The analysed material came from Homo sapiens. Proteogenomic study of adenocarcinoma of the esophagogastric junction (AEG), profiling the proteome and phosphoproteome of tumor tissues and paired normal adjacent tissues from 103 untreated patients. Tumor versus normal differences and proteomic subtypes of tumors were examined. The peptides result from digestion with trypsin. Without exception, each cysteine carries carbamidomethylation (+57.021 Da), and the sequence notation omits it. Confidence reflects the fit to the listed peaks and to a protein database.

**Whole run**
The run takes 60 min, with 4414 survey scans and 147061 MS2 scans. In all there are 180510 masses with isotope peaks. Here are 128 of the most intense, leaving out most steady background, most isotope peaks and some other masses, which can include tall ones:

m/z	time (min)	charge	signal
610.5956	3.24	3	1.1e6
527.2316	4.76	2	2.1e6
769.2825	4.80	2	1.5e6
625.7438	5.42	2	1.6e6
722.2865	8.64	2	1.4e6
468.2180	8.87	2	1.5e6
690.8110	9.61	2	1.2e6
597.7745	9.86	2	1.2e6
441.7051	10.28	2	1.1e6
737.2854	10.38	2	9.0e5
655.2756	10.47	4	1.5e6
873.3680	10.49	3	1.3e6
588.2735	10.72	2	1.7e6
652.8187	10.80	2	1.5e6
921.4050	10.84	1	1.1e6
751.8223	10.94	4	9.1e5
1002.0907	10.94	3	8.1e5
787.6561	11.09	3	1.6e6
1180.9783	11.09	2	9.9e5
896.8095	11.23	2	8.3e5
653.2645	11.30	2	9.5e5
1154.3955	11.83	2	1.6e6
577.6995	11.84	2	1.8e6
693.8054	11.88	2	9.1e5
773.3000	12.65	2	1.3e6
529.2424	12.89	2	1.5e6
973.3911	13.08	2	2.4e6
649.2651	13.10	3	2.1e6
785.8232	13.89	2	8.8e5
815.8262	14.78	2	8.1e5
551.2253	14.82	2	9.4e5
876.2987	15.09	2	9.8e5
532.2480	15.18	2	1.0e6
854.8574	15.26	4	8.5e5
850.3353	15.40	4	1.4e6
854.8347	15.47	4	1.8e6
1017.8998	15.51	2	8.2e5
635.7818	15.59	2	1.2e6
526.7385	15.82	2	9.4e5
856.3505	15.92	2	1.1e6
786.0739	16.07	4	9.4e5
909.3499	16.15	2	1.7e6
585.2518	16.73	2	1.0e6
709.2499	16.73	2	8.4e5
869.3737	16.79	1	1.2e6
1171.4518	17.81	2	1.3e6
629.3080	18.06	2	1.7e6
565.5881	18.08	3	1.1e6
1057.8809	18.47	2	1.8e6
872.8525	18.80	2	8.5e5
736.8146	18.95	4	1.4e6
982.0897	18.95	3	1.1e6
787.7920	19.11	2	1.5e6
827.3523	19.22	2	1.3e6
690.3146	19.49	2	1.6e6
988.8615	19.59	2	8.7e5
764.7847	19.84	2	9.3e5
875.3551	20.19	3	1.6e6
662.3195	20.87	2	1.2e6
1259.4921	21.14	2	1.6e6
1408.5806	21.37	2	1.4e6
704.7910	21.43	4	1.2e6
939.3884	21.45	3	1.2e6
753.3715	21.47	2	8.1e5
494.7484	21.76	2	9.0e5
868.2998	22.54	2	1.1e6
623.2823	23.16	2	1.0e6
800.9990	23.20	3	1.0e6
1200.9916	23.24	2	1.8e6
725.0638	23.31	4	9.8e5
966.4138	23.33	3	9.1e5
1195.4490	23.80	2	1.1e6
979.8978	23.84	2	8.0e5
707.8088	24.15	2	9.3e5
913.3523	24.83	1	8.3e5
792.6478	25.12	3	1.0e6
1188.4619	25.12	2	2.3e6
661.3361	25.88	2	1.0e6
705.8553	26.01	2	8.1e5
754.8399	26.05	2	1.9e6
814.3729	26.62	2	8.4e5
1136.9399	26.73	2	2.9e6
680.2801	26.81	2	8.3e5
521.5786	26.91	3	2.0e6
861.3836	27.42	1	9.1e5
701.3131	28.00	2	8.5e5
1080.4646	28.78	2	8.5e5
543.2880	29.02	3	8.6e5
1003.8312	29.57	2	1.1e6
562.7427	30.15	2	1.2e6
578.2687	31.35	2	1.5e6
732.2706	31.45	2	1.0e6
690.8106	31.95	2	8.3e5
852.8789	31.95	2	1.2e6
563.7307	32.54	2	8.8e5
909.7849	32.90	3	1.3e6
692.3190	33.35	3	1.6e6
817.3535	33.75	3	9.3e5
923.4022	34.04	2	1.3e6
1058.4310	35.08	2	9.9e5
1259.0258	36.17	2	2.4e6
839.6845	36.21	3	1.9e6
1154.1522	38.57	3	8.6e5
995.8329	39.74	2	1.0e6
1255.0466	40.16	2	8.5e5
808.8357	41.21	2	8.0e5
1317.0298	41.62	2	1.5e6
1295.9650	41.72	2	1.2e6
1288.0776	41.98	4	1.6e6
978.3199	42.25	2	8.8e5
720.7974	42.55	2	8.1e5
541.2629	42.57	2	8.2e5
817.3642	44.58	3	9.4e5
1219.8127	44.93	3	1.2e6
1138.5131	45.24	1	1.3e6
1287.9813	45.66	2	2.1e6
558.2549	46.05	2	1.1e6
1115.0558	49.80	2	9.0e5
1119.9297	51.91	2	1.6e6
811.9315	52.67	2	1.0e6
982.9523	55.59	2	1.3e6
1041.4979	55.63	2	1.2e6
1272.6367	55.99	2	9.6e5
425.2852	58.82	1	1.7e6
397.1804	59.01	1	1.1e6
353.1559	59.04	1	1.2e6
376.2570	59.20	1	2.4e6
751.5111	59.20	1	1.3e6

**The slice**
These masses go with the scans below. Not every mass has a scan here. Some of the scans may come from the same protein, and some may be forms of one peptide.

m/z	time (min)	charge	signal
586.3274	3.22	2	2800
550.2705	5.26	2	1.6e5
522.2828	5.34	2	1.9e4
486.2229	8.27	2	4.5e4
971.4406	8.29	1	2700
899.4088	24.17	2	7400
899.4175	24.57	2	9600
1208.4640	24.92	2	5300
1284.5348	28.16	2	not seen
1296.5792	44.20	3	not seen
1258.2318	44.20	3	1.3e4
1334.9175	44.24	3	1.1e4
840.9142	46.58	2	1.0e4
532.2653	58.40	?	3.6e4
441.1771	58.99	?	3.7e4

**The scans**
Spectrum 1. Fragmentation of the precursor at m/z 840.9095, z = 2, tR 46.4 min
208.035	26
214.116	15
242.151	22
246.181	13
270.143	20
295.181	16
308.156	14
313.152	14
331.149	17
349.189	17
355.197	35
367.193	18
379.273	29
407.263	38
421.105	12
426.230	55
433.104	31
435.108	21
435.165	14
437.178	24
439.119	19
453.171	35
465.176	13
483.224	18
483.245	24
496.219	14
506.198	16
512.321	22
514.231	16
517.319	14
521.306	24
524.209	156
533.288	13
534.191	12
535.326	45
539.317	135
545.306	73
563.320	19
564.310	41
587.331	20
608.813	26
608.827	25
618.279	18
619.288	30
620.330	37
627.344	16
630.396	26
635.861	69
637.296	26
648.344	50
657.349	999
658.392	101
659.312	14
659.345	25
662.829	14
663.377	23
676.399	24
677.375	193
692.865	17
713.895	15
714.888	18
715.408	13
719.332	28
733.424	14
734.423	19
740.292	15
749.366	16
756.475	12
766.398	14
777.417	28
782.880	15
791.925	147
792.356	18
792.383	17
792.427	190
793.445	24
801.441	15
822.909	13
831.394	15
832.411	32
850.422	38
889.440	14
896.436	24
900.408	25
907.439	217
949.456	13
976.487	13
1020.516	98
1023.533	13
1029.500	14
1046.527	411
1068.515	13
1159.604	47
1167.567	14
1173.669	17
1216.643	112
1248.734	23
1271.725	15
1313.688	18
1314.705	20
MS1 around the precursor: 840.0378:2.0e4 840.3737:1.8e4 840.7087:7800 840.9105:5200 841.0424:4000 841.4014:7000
Candidate: S[Phospho]SLPPVLGTESDATVK
Reliability: likely
Alternative assignments: SS[Phospho]LPPVLGTESDATVK [unlikely]
The peaks do not settle the modification site.
From: Myosin light chain kinase, smooth muscle (MYLK, Q15746)
Fragment assignments for the first candidate:
  246.181 y2
  533.288 y5
  620.330 y6
  749.366 y7
  850.422 y8
  907.439 y9
  1020.516 y10
  1216.643 y12
  608.827 y12++
  1313.688 y13
  657.349 y13++
  713.895 y14++
  465.176 b4
  831.394 b8
  889.440 y9-H2O
  648.344 y13-H2O++
  270.143 b3-H3PO4
  367.193 b4-H3PO4
  563.320 b6-H3PO4
  676.399 b7-H3PO4
  733.424 b8-H3PO4
  437.178 a4
  791.925 precursor-H3PO4++
  832.411 precursor-NH3++
  407.263 int. LPPV
  792.427 precursor-H3PO4++ iso1

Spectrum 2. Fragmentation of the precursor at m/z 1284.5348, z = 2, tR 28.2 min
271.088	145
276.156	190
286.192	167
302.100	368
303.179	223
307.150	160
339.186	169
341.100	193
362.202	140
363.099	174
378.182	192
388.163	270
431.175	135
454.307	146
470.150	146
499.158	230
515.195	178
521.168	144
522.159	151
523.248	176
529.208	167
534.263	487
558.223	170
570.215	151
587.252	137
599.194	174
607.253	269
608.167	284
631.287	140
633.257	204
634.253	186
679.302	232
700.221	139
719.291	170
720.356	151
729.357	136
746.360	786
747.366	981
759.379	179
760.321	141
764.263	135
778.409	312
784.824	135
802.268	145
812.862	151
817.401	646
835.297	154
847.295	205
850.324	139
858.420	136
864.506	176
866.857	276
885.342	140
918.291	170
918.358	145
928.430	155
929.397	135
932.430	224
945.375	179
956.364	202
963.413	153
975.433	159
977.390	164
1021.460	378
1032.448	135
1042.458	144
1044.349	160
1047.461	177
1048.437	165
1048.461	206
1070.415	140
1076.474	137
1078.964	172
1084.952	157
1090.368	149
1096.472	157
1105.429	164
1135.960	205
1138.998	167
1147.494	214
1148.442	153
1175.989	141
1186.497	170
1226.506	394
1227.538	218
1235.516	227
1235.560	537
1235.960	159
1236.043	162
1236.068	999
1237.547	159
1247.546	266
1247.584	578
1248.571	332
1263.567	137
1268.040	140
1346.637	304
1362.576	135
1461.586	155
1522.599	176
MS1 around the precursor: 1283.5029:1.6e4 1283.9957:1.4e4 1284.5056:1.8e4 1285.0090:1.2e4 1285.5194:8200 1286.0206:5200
Candidate: N[Deamidated]DAGQAECSCQVTVDDAPASENTK
Reliability: likely
From: Myosin light chain kinase, smooth muscle (MYLK, Q15746), if the peptide is right
Fragment assignments:
  362.202 y3
  746.360 y7
  817.401 y8
  932.430 y9
  1047.461 y10
  1247.584 y12
  1346.637 y13
  302.100 b3
  558.223 b6
  847.295 b8
  1032.448 y19-H2O++
  1096.472 y20-H2O++
  470.150 b5-NH3
  1048.461 y10 iso1

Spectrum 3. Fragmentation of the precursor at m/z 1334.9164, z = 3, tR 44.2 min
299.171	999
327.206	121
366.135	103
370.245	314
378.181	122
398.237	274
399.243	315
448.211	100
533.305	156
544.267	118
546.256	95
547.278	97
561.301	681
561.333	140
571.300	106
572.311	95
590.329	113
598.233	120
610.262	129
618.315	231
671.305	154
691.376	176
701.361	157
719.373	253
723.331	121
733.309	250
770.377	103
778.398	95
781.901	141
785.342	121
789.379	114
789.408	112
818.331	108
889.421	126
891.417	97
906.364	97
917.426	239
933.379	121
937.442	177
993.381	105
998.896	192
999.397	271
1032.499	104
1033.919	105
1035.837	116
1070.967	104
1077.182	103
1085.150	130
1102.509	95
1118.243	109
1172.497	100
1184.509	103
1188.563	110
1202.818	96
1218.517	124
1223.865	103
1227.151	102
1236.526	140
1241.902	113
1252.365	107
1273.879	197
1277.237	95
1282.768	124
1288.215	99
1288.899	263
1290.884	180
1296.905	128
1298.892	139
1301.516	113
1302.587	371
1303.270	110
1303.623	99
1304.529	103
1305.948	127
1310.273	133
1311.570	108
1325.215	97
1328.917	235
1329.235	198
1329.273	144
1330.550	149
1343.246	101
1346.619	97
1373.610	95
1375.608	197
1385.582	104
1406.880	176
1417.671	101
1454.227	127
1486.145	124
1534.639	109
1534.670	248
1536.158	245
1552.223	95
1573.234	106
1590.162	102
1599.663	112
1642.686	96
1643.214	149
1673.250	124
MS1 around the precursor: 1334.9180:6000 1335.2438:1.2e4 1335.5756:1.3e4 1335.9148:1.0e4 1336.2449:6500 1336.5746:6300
Candidate: AINVYGTSEPSQESELTTVGEKPEEPKDEVEVS[Phospho]DDD
Reliability: probable
From: Myosin light chain kinase, smooth muscle (MYLK, Q15746)
Fragment assignments:
  998.896 y17++
  1486.145 y26++
  1534.639 y27++
  1642.686 y29++
  299.171 b3
  398.237 b4
  561.301 b5
  618.315 b6
  719.373 b7
  1032.499 b10
  1573.234 b29++
  1590.162 y28-H2O++
  544.267 b5-NH3
  701.361 b7-H2O
  789.379 b8-NH3
  917.426 b9-H2O
  1102.509 b11-NH3
  370.245 a4
  533.305 a5
  590.329 a6
  691.376 a7
  1328.917 precursor-H2O+++
  1329.235 precursor-NH3+++
  999.397 y17++ iso1

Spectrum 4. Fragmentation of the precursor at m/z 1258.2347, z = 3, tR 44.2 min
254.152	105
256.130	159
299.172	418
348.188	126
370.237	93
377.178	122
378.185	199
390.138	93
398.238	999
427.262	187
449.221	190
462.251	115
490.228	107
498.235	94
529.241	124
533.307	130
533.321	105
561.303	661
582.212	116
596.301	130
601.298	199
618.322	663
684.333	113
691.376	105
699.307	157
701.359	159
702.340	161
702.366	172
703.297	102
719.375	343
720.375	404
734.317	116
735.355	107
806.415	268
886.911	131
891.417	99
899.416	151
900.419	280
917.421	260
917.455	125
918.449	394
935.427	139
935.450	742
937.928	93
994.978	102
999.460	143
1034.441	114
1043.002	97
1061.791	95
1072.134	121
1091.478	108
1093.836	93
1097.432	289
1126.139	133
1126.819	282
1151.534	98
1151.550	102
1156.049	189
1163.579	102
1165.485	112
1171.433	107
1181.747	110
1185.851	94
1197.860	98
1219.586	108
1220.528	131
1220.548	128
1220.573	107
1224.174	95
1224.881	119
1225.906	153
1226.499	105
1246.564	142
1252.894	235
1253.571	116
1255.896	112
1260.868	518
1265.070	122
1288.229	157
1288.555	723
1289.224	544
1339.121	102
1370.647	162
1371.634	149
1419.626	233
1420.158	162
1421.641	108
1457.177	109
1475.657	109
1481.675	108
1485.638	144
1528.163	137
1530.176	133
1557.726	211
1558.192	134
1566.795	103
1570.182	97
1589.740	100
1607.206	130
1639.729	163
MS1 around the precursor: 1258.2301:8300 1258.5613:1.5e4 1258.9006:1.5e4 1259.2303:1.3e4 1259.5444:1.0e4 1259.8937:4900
Relative to scan 3, this peptide measures about 230.05 Da lighter. Shared peaks include that scan's b3, b4, b5, b6 and b7. Shifted by that mass, divided by the ion's charge: that scan's y27++ to 1419.626 (y25++ here).
Candidate: AINVYGTSEPSQESELTTVGEKPEEPKDEVEVS[Phospho]D
Reliability: probable
From: Myosin light chain kinase, smooth muscle (MYLK, Q15746)
Fragment assignments:
  1097.432 y9
  1226.499 y10
  1034.441 y18++
  1419.626 y25++
  299.172 b3
  398.238 b4
  561.303 b5
  618.322 b6
  719.375 b7
  806.415 b8
  935.450 b9
  999.460 y9-H3PO4
  1370.647 y25-H3PO4++
  1475.657 y26-NH3++
  1557.726 y29-H3PO4++
  601.298 b6-NH3
  701.359 b7-H2O
  702.340 b7-NH3
  917.421 b9-H2O
  533.307 a5
  691.376 a7

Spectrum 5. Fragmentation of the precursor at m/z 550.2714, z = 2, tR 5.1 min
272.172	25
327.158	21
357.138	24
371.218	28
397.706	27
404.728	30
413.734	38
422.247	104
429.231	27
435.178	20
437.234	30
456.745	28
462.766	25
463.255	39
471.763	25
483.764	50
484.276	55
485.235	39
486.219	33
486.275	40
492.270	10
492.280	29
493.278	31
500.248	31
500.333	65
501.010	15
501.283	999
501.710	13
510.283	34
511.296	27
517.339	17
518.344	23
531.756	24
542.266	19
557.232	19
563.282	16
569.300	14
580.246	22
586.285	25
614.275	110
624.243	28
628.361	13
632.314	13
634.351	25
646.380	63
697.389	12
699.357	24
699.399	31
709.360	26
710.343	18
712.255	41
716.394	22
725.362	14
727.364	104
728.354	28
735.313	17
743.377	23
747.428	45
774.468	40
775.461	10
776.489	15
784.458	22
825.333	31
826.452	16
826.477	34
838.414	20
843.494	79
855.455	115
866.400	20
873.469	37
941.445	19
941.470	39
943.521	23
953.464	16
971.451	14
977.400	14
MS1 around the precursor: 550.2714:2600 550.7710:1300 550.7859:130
Candidate: SAS[Phospho]KEELKK
Reliability: confident
From: Myosin light chain kinase, smooth muscle (MYLK, Q15746)
Fragment assignments:
  517.339 y4
  646.380 y5
  774.468 y6
  941.470 y7
  712.255 b6
  825.333 b7
  628.361 y5-H2O
  843.494 y7-H3PO4
  422.247 y7-H3PO4++
  485.235 b5-H3PO4
  614.275 b6-H3PO4
  727.364 b7-H3PO4
  855.455 b8-H3PO4
  501.283 precursor-H3PO4++

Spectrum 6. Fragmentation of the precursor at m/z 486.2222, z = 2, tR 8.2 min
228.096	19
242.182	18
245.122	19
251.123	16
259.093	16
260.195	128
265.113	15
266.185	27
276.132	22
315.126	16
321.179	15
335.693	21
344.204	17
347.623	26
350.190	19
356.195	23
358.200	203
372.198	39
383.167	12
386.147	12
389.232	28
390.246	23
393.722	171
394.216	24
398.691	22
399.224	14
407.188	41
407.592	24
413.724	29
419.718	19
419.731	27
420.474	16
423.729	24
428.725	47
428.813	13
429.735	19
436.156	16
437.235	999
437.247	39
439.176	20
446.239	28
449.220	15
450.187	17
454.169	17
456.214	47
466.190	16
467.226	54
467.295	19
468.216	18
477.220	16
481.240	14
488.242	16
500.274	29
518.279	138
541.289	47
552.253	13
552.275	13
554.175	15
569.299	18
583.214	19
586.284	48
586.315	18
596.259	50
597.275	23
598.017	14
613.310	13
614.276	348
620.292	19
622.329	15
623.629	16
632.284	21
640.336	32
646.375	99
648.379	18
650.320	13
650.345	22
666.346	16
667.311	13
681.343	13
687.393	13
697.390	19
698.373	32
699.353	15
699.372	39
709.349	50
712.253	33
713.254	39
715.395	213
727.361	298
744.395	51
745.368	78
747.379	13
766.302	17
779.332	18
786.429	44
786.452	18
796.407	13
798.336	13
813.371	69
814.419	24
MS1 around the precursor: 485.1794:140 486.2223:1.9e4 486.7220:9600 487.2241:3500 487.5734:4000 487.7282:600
Against scan 5, the neutral mass is about 128.10 Da lighter. The peaks in common include that scan's b6. Shifted by that mass: scan 5's y5 to 518.279 (y4 here), y6 to 646.375 (y5 here), y7 to 813.371 (y6 here).
Candidate: SAS[Phospho]KEELK
Reliability: confident
From: Myosin light chain kinase, smooth muscle (MYLK, Q15746) (or a close relative)
Fragment assignments:
  260.195 y2
  518.279 y4
  646.375 y5
  813.371 y6
  407.188 y6++
  454.169 b4
  583.214 b5
  712.253 b6
  500.274 y4-H2O
  715.395 y6-H3PO4
  358.200 y6-H3PO4++
  786.429 y7-H3PO4
  393.722 y7-H3PO4++
  228.096 b3-H3PO4
  356.195 b4-H3PO4
  436.156 b4-H2O
  614.276 b6-H3PO4
  347.623 b6-H2O++
  727.361 b7-H3PO4
  437.235 precursor-H3PO4++
  477.220 precursor-H2O++
  259.093 int. EE

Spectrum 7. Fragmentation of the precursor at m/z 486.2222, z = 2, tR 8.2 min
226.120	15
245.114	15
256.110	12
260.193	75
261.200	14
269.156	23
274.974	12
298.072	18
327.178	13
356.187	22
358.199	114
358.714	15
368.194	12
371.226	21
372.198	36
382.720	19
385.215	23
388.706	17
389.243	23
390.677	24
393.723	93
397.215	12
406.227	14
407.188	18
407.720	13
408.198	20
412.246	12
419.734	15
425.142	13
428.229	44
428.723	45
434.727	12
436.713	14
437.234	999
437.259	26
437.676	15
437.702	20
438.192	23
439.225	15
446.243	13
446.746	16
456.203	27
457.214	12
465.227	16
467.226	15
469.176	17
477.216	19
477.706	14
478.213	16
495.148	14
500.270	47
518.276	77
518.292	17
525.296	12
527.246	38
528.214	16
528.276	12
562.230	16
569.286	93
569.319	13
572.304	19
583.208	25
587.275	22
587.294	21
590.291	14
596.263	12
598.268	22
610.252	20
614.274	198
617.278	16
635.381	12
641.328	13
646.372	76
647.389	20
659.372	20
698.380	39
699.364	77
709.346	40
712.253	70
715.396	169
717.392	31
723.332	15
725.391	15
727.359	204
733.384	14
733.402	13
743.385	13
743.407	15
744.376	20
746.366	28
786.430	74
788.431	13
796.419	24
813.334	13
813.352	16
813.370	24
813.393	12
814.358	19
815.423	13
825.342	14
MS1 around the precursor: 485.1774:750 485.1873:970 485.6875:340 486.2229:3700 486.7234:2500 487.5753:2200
Same precursor as scan 6 and at about the same time. The peaks in common include scan 6's b5, b6, y2, y4, y5, y6 and y6++.
Candidate: SAS[Phospho]KEELK
Reliability: confident
From: Myosin light chain kinase, smooth muscle (MYLK, Q15746) (or a close relative)
Fragment assignments:
  260.193 y2
  389.243 y3
  518.276 y4
  646.372 y5
  813.370 y6
  407.188 y6++
  583.208 b5
  712.253 b6
  825.342 b7
  371.226 y3-H2O
  500.270 y4-H2O
  715.396 y6-H3PO4
  358.199 y6-H3PO4++
  786.430 y7-H3PO4
  393.723 y7-H3PO4++
  356.187 b4-H3PO4
  614.274 b6-H3PO4
  727.359 b7-H3PO4
  298.072 a3
  437.234 precursor-H3PO4++
  477.216 precursor-H2O++
  477.706 precursor-NH3++
  425.142 int. S[Phospho]KE

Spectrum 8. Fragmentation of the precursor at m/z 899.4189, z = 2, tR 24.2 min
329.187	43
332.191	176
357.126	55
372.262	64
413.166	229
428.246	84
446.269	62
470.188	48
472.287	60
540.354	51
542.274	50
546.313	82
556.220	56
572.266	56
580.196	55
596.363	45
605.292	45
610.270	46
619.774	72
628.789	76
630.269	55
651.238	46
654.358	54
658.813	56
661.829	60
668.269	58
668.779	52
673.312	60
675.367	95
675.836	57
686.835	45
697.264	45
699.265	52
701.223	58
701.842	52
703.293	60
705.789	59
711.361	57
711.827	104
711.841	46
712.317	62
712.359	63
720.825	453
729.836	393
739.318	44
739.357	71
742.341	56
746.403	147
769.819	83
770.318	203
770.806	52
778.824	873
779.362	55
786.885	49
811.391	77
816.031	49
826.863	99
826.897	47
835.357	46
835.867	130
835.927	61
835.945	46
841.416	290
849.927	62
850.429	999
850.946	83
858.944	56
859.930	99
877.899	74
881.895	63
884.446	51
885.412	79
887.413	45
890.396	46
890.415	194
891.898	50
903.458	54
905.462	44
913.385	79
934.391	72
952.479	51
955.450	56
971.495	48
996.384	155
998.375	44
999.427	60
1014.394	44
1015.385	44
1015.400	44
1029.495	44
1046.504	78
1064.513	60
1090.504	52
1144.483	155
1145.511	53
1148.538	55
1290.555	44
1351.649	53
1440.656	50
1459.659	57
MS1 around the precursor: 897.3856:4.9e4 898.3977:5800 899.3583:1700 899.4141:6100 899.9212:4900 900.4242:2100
Candidate: KLPAEN[Deamidated]GSSS[Phospho]AETLNAK
Reliability: likely
From: Myosin light chain kinase, smooth muscle (MYLK, Q15746), if the peptide is right
Fragment assignments:
  332.191 y3
  675.367 y6
  746.403 y7
  913.385 y8
  1144.483 y11
  630.269 y12++
  778.824 y15++
  835.357 y16++
  654.358 b6
  711.361 b7
  428.246 y4-NH3
  1046.504 y11-H3PO4
  729.836 y15-H3PO4++
  769.819 y15-H2O++
  770.318 y15-NH3++
  826.863 y16-NH3++
  668.269 b13-H2O++
  668.779 b13-NH3++
  850.429 precursor-H3PO4++
  890.415 precursor-H2O++
  413.166 int. PAEN[Deamidated]
  470.188 int. PAEN[Deamidated]G

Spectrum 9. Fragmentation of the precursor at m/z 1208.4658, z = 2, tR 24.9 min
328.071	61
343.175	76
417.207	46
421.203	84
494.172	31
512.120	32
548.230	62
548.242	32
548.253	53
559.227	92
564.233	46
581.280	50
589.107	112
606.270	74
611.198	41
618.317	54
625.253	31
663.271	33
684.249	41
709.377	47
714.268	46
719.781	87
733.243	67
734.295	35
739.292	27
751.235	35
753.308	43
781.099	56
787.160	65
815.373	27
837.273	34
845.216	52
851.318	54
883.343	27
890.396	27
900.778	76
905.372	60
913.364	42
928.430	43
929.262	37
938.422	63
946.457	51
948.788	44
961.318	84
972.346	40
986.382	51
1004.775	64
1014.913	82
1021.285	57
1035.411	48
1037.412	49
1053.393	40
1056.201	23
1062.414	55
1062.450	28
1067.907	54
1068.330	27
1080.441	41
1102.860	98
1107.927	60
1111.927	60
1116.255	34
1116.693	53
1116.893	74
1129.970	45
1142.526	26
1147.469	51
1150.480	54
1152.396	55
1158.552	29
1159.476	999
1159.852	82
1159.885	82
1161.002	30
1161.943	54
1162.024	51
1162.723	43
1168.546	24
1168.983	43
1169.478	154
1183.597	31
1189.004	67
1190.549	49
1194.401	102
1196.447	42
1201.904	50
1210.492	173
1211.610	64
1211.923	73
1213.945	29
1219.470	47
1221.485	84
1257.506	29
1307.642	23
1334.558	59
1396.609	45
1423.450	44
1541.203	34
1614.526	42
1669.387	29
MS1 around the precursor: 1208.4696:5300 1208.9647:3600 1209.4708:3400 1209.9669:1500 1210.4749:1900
Candidate: GREPAS[Phospho]CEDLCGGGVGADGGGSDR
Reliability: probable
From: Myosin light chain kinase, smooth muscle (MYLK, Q15746)
Fragment assignments:
  548.242 y6
  663.271 y7
  734.295 y8
  890.396 y10
  1221.485 y14
  1334.558 y15
  343.175 b3
  1257.506 b11-H3PO4
  1014.913 b22-H3PO4++
  1159.476 precursor-H3PO4++

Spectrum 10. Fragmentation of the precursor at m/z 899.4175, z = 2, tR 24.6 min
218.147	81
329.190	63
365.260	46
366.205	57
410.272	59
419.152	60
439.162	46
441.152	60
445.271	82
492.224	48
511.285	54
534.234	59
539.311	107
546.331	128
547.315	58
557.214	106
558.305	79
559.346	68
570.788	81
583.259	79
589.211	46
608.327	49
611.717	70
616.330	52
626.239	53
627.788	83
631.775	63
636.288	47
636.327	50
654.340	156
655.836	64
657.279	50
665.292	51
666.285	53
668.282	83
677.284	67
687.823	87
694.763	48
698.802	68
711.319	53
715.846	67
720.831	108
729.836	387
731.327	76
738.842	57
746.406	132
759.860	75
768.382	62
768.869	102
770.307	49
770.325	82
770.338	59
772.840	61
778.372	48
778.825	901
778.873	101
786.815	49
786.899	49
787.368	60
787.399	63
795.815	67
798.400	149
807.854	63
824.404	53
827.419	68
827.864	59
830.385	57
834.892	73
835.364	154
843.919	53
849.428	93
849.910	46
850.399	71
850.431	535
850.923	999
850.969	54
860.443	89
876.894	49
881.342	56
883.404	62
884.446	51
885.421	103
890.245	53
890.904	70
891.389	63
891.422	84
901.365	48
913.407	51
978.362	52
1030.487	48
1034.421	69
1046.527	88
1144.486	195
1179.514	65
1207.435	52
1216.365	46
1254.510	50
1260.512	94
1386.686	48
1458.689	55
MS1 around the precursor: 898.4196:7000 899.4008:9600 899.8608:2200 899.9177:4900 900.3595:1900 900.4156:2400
Candidate: KLPAEN[Deamidated]GSSS[Phospho]AETLNAK
Reliability: likely
From: Myosin light chain kinase, smooth muscle (MYLK, Q15746), if the peptide is right
Fragment assignments:
  218.147 y2
  445.271 y4
  546.331 y5
  746.406 y7
  913.407 y8
  1144.486 y11
  778.825 y15++
  835.364 y16++
  410.272 b4
  539.311 b5
  654.340 b6
  798.400 b8
  885.421 b9
  677.284 b13++
  1046.527 y11-H3PO4
  1458.689 y15-H3PO4
  729.836 y15-H3PO4++
  770.307 y15-NH3++
  636.327 b6-H2O
  1034.421 b10-H2O
  668.282 b13-H2O++
  850.431 precursor-H3PO4++
  890.904 precursor-NH3++
  557.214 int. PAEN[Deamidated]GS

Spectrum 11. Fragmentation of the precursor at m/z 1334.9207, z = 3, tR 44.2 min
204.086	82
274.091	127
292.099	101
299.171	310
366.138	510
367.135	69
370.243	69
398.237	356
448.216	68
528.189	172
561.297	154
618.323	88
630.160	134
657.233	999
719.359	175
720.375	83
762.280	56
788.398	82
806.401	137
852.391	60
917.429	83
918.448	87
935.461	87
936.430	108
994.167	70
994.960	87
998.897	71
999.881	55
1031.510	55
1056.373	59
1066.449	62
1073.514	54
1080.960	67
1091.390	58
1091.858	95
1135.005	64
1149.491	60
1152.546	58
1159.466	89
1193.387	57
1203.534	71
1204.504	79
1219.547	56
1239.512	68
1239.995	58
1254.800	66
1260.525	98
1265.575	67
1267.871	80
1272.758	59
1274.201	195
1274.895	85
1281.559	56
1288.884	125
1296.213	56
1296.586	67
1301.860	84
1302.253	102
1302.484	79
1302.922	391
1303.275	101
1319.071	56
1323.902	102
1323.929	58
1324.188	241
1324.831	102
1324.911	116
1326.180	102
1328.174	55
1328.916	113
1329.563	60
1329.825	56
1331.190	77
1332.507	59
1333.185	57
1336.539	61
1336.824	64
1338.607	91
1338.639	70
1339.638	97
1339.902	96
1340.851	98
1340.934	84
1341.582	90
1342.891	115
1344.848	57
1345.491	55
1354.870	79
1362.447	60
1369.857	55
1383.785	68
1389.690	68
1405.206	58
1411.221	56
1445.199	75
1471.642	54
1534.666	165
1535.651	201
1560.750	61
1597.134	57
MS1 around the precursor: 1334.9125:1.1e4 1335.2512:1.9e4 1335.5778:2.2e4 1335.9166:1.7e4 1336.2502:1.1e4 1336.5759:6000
Same precursor as scan 3 and at about the same time. Recurring here: that scan's b3, b4, b5, b6, b7, y17++ and y27++.
Candidate: AINVYGTSEPSQESELTTVGEKPEEPKDEVEVS[Phospho]DDD
Reliability: probable
From: Myosin light chain kinase, smooth muscle (MYLK, Q15746)
Fragment assignments:
  630.160 y5
  998.897 y17++
  1149.491 y20++
  1534.666 y27++
  299.171 b3
  398.237 b4
  561.297 b5
  618.323 b6
  719.359 b7
  806.401 b8
  935.461 b9
  1338.639 b25++
  788.398 b8-H2O
  917.429 b9-H2O
  1152.546 b22-NH3++
  1265.575 b24-NH3++
  370.243 a4
  1302.253 precursor-H3PO4+++
  1328.916 precursor-H2O+++

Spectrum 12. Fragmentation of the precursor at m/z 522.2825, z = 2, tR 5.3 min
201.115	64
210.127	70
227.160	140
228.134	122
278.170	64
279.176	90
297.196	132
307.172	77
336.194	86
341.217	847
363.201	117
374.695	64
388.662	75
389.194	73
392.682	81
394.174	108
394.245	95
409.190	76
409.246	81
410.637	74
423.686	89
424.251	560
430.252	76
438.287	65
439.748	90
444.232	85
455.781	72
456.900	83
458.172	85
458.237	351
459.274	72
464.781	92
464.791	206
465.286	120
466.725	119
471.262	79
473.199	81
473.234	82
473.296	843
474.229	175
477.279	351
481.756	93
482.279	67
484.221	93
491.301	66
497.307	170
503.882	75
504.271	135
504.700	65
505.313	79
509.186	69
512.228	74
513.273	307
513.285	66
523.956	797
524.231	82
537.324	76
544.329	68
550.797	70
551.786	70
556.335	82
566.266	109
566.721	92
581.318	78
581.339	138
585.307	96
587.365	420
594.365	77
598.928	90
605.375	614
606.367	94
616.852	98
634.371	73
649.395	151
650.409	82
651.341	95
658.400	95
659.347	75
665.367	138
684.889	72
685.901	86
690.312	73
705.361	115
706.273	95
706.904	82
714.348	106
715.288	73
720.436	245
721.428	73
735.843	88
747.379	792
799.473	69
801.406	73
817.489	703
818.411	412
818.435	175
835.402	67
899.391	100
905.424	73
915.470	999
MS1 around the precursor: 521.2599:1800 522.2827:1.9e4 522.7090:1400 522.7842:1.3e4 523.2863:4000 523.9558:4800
Candidate: KPAPKT[Phospho]PPK
Reliability: confident
From: Myosin light chain kinase, smooth muscle (MYLK, Q15746)
Fragment assignments:
  341.217 y3
  747.379 y6
  818.411 y7
  915.470 y8
  458.237 y8++
  297.196 b3
  394.245 b4
  424.251 y4-H3PO4
  649.395 y6-H3PO4
  720.436 y7-H3PO4
  817.489 y8-H3PO4
  409.246 y8-H3PO4++
  505.313 b5-NH3
  605.375 b6-H3PO4
  799.473 b8-H3PO4
  473.296 precursor-H3PO4++
  513.285 precursor-H2O++

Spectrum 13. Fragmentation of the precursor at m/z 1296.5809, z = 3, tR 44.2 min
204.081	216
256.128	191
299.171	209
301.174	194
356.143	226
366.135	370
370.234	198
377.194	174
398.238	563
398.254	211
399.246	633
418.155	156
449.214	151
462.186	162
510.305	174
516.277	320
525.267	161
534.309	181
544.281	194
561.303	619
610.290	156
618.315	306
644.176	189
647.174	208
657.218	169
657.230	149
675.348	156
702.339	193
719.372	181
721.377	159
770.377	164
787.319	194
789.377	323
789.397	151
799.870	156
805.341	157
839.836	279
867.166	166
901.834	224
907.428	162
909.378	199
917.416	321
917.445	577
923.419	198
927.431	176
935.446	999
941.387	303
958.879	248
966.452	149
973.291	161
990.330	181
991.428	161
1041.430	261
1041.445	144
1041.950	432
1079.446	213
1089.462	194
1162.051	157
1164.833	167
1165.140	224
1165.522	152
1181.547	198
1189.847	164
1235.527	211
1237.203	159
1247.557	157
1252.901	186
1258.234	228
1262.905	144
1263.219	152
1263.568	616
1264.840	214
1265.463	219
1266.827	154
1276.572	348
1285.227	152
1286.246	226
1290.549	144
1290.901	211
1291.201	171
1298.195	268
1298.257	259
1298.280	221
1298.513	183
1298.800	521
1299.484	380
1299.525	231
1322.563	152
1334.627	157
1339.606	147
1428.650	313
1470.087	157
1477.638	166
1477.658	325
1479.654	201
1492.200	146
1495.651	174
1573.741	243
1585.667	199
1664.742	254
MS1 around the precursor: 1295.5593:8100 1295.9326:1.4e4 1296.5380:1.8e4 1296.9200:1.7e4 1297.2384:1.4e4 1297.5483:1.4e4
Compared with scan 3, this peptide measures about 115.01 Da lighter. Recurring here: that scan's b3, b4, b5, b6 and b7. Shifted by that mass, divided by the ion's charge: scan 3's y17++ to 941.387 (y16++ here).
Candidate: AINVYGTSEPSQESELTTVGEKPEEPKDEVEVS[Phospho]DD
Reliability: likely
From: Myosin light chain kinase, smooth muscle (MYLK, Q15746), if the peptide is right
Fragment assignments:
  644.176 y5
  941.387 y16++
  1041.445 y18++
  299.171 b3
  398.238 b4
  561.303 b5
  618.315 b6
  719.372 b7
  935.446 b9
  839.836 y14-NH3++
  1247.557 y22-H2O++
  544.281 b5-NH3
  702.339 b7-NH3
  789.377 b8-NH3
  917.445 b9-H2O
  1290.901 precursor-NH3+++
  356.143 int. PEE

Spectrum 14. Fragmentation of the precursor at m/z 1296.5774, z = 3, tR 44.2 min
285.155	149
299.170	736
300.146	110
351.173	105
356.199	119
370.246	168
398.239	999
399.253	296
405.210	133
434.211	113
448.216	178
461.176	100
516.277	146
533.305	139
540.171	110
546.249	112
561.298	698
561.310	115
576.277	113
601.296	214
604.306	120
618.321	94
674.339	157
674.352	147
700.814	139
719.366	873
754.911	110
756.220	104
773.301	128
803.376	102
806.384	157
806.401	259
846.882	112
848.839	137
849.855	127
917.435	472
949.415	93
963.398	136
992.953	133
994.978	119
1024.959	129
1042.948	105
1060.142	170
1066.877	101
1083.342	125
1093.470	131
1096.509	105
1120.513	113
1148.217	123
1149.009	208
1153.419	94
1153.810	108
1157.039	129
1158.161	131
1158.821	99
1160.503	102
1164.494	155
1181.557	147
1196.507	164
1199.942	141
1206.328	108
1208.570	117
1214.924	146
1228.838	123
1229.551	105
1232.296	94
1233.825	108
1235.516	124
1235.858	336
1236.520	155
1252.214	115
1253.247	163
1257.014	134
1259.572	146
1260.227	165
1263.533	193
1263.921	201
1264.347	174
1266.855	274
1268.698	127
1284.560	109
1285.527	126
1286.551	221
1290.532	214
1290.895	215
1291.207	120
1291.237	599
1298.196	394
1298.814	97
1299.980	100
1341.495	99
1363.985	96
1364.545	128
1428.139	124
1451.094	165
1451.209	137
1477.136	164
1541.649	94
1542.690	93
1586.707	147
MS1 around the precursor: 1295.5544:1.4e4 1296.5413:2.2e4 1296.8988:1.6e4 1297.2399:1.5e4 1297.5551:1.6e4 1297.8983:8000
Compared with scan 3, this peptide measures about 115.02 Da lighter. The peaks in common include scan 3's b3, b4, b5, b6 and b7. Shifted by that mass, divided by the ion's charge: that scan's y27++ to 1477.136 (y26++ here).
Candidate: AINVYGTSEPSQESELTTVGEKPEEPKDEVEVS[Phospho]DD
Reliability: likely
Alternative assignments: AINVYGTSEPSQES[Phospho]ELTTVGEKPEEPKDEVEVSDD [unlikely]; AINVYGTSEPSQESELTT[Phospho]VGEKPEEPKDEVEVSDD [unlikely]
The peaks do not settle the modification site.
From: Myosin light chain kinase, smooth muscle (MYLK, Q15746), if the peptide is right
Fragment assignments for the first candidate:
  1341.495 y11
  1477.136 y26++
  1541.649 y27++
  299.170 b3
  398.239 b4
  561.298 b5
  618.321 b6
  719.366 b7
  806.401 b8
  1451.209 b27++
  1428.139 y26-H3PO4++
  1586.707 y29-H3PO4++
  601.296 b6-NH3
  917.435 b9-H2O
  370.246 a4
  533.305 a5
  1263.921 precursor-H3PO4+++
  1290.895 precursor-NH3+++
  1291.237 precursor-NH3+++ iso1

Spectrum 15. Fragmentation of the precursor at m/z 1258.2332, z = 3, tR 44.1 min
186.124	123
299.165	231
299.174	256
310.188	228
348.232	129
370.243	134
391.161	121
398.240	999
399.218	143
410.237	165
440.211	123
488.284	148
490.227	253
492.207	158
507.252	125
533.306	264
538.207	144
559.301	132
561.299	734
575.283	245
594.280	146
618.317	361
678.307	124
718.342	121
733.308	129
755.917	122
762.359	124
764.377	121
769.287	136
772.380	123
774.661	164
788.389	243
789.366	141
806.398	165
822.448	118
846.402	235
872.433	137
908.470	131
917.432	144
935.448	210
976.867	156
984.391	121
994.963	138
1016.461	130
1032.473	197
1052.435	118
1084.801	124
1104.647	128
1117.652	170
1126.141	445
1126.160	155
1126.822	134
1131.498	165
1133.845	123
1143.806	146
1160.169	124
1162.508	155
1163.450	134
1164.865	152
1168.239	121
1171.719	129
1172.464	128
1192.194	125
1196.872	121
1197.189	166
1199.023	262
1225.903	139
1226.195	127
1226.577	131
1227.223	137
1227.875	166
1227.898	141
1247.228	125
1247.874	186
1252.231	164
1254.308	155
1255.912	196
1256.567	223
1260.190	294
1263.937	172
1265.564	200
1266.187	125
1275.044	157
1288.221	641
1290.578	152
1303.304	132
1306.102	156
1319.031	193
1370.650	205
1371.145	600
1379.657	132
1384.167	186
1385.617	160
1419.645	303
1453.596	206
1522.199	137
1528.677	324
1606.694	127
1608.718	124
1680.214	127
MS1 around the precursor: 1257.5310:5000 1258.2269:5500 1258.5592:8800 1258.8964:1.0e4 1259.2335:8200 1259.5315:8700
Candidate: AINVYGTSEPSQESELTTVGEKPEEPKDEVEVS[Phospho]D
Reliability: unlikely
Alternative assignments: AINVYGTSEPSQESELTT[Phospho]VGEKPEEPKDEVEVSD [unlikely]; AINVYGTSEPSQES[Phospho]ELTTVGEKPEEPKDEVEVSD [unlikely]; AINVYGTSEPSQESELT[Phospho]TVGEKPEEPKDEVEVSD [unlikely]
The peaks do not settle the modification site.
From: Myosin light chain kinase, smooth muscle (MYLK, Q15746), if the peptide is right
Fragment assignments for the first candidate:
  1199.023 y21++
  1419.645 y25++
  1606.694 y29++
  299.174 b3
  398.240 b4
  561.299 b5
  618.317 b6
  806.398 b8
  935.448 b9
  1370.650 y25-H3PO4++
  788.389 b8-H2O
  789.366 b8-NH3
  917.432 b9-H2O
  370.243 a4
  533.306 a5
  1252.231 precursor-H2O+++
  1371.145 y25-H3PO4++ iso1

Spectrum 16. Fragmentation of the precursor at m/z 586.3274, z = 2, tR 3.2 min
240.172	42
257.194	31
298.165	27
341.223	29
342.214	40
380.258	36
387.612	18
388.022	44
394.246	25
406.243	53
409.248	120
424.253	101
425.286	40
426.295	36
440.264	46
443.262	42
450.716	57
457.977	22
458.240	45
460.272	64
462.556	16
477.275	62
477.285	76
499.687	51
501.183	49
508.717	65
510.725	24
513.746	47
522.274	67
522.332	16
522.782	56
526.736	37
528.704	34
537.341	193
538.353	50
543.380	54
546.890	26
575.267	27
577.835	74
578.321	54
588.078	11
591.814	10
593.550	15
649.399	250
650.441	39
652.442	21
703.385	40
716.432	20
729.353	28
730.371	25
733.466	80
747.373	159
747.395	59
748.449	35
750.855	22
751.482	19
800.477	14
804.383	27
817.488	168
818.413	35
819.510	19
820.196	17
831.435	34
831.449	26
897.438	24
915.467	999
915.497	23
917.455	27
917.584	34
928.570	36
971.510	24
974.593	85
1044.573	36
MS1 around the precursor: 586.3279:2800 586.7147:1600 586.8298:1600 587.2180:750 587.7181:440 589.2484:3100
Relative to scan 12, the neutral mass is about 128.09 Da heavier. Recurring here: scan 12's y3, y6, y7, y8 and y8++. Moved by the same mass: scan 12's b3 to 425.286 (b4 here), b4 to 522.332 (b5 here).
Candidate: KKPAPKT[Phospho]PPK
Reliability: confident
From: Myosin light chain kinase, smooth muscle (MYLK, Q15746)
Fragment assignments:
  341.223 y3
  747.373 y6
  818.413 y7
  915.467 y8
  458.240 y8++
  257.194 b2
  425.286 b4
  522.332 b5
  650.441 b6
  831.449 b7
  424.253 y4-H3PO4
  649.399 y6-H3PO4
  817.488 y8-H3PO4
  409.248 y8-H3PO4++
  240.172 b2-NH3
  733.466 b7-H3PO4
  537.341 precursor-H3PO4++
  394.246 int. KPAP

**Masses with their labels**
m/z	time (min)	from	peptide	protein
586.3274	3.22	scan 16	KKPAPKT[Phospho]PPK	MYLK
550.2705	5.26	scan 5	SAS[Phospho]KEELKK	MYLK
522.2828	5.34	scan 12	KPAPKT[Phospho]PPK	MYLK
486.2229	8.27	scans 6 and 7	SAS[Phospho]KEELK	MYLK (or a close relative)
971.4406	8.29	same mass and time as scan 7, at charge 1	SAS[Phospho]KEELK	MYLK (or a close relative)
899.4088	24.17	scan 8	KLPAEN[Deamidated]GSSS[Phospho]AETLNAK (uncertain)	MYLK, if the peptide is right
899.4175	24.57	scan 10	KLPAEN[Deamidated]GSSS[Phospho]AETLNAK (uncertain)	MYLK, if the peptide is right
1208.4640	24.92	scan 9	GREPAS[Phospho]CEDLCGGGVGADGGGSDR	MYLK
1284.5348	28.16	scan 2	N[Deamidated]DAGQAECSCQVTVDDAPASENTK (uncertain)	MYLK, if the peptide is right
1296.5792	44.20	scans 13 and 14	AINVYGTSEPSQESELTTVGEKPEEPKDEVEVS[Phospho]DD (uncertain)	MYLK, if the peptide is right
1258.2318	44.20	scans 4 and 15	AINVYGTSEPSQESELTTVGEKPEEPKDEVEVS[Phospho]D	MYLK
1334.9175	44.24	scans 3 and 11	AINVYGTSEPSQESELTTVGEKPEEPKDEVEVS[Phospho]DDD	MYLK
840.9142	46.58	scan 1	S[Phospho]SLPPVLGTESDATVK (site uncertain)	MYLK
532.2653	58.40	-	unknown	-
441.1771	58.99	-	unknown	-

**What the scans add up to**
- Scans 1, 3, 4, 5, 6, 7, 9, 11, 12 and 16: 8 peptides of Myosin light chain kinase, smooth muscle (MYLK, Q15746). These scans cover residues 822-845, 1061-1069, 1208-1233 and 1406-1441 of its 1914 residues. 1 of the peptides could also come from a close relative. Scans 2, 8, 10, 13, 14 and 15 may belong here too.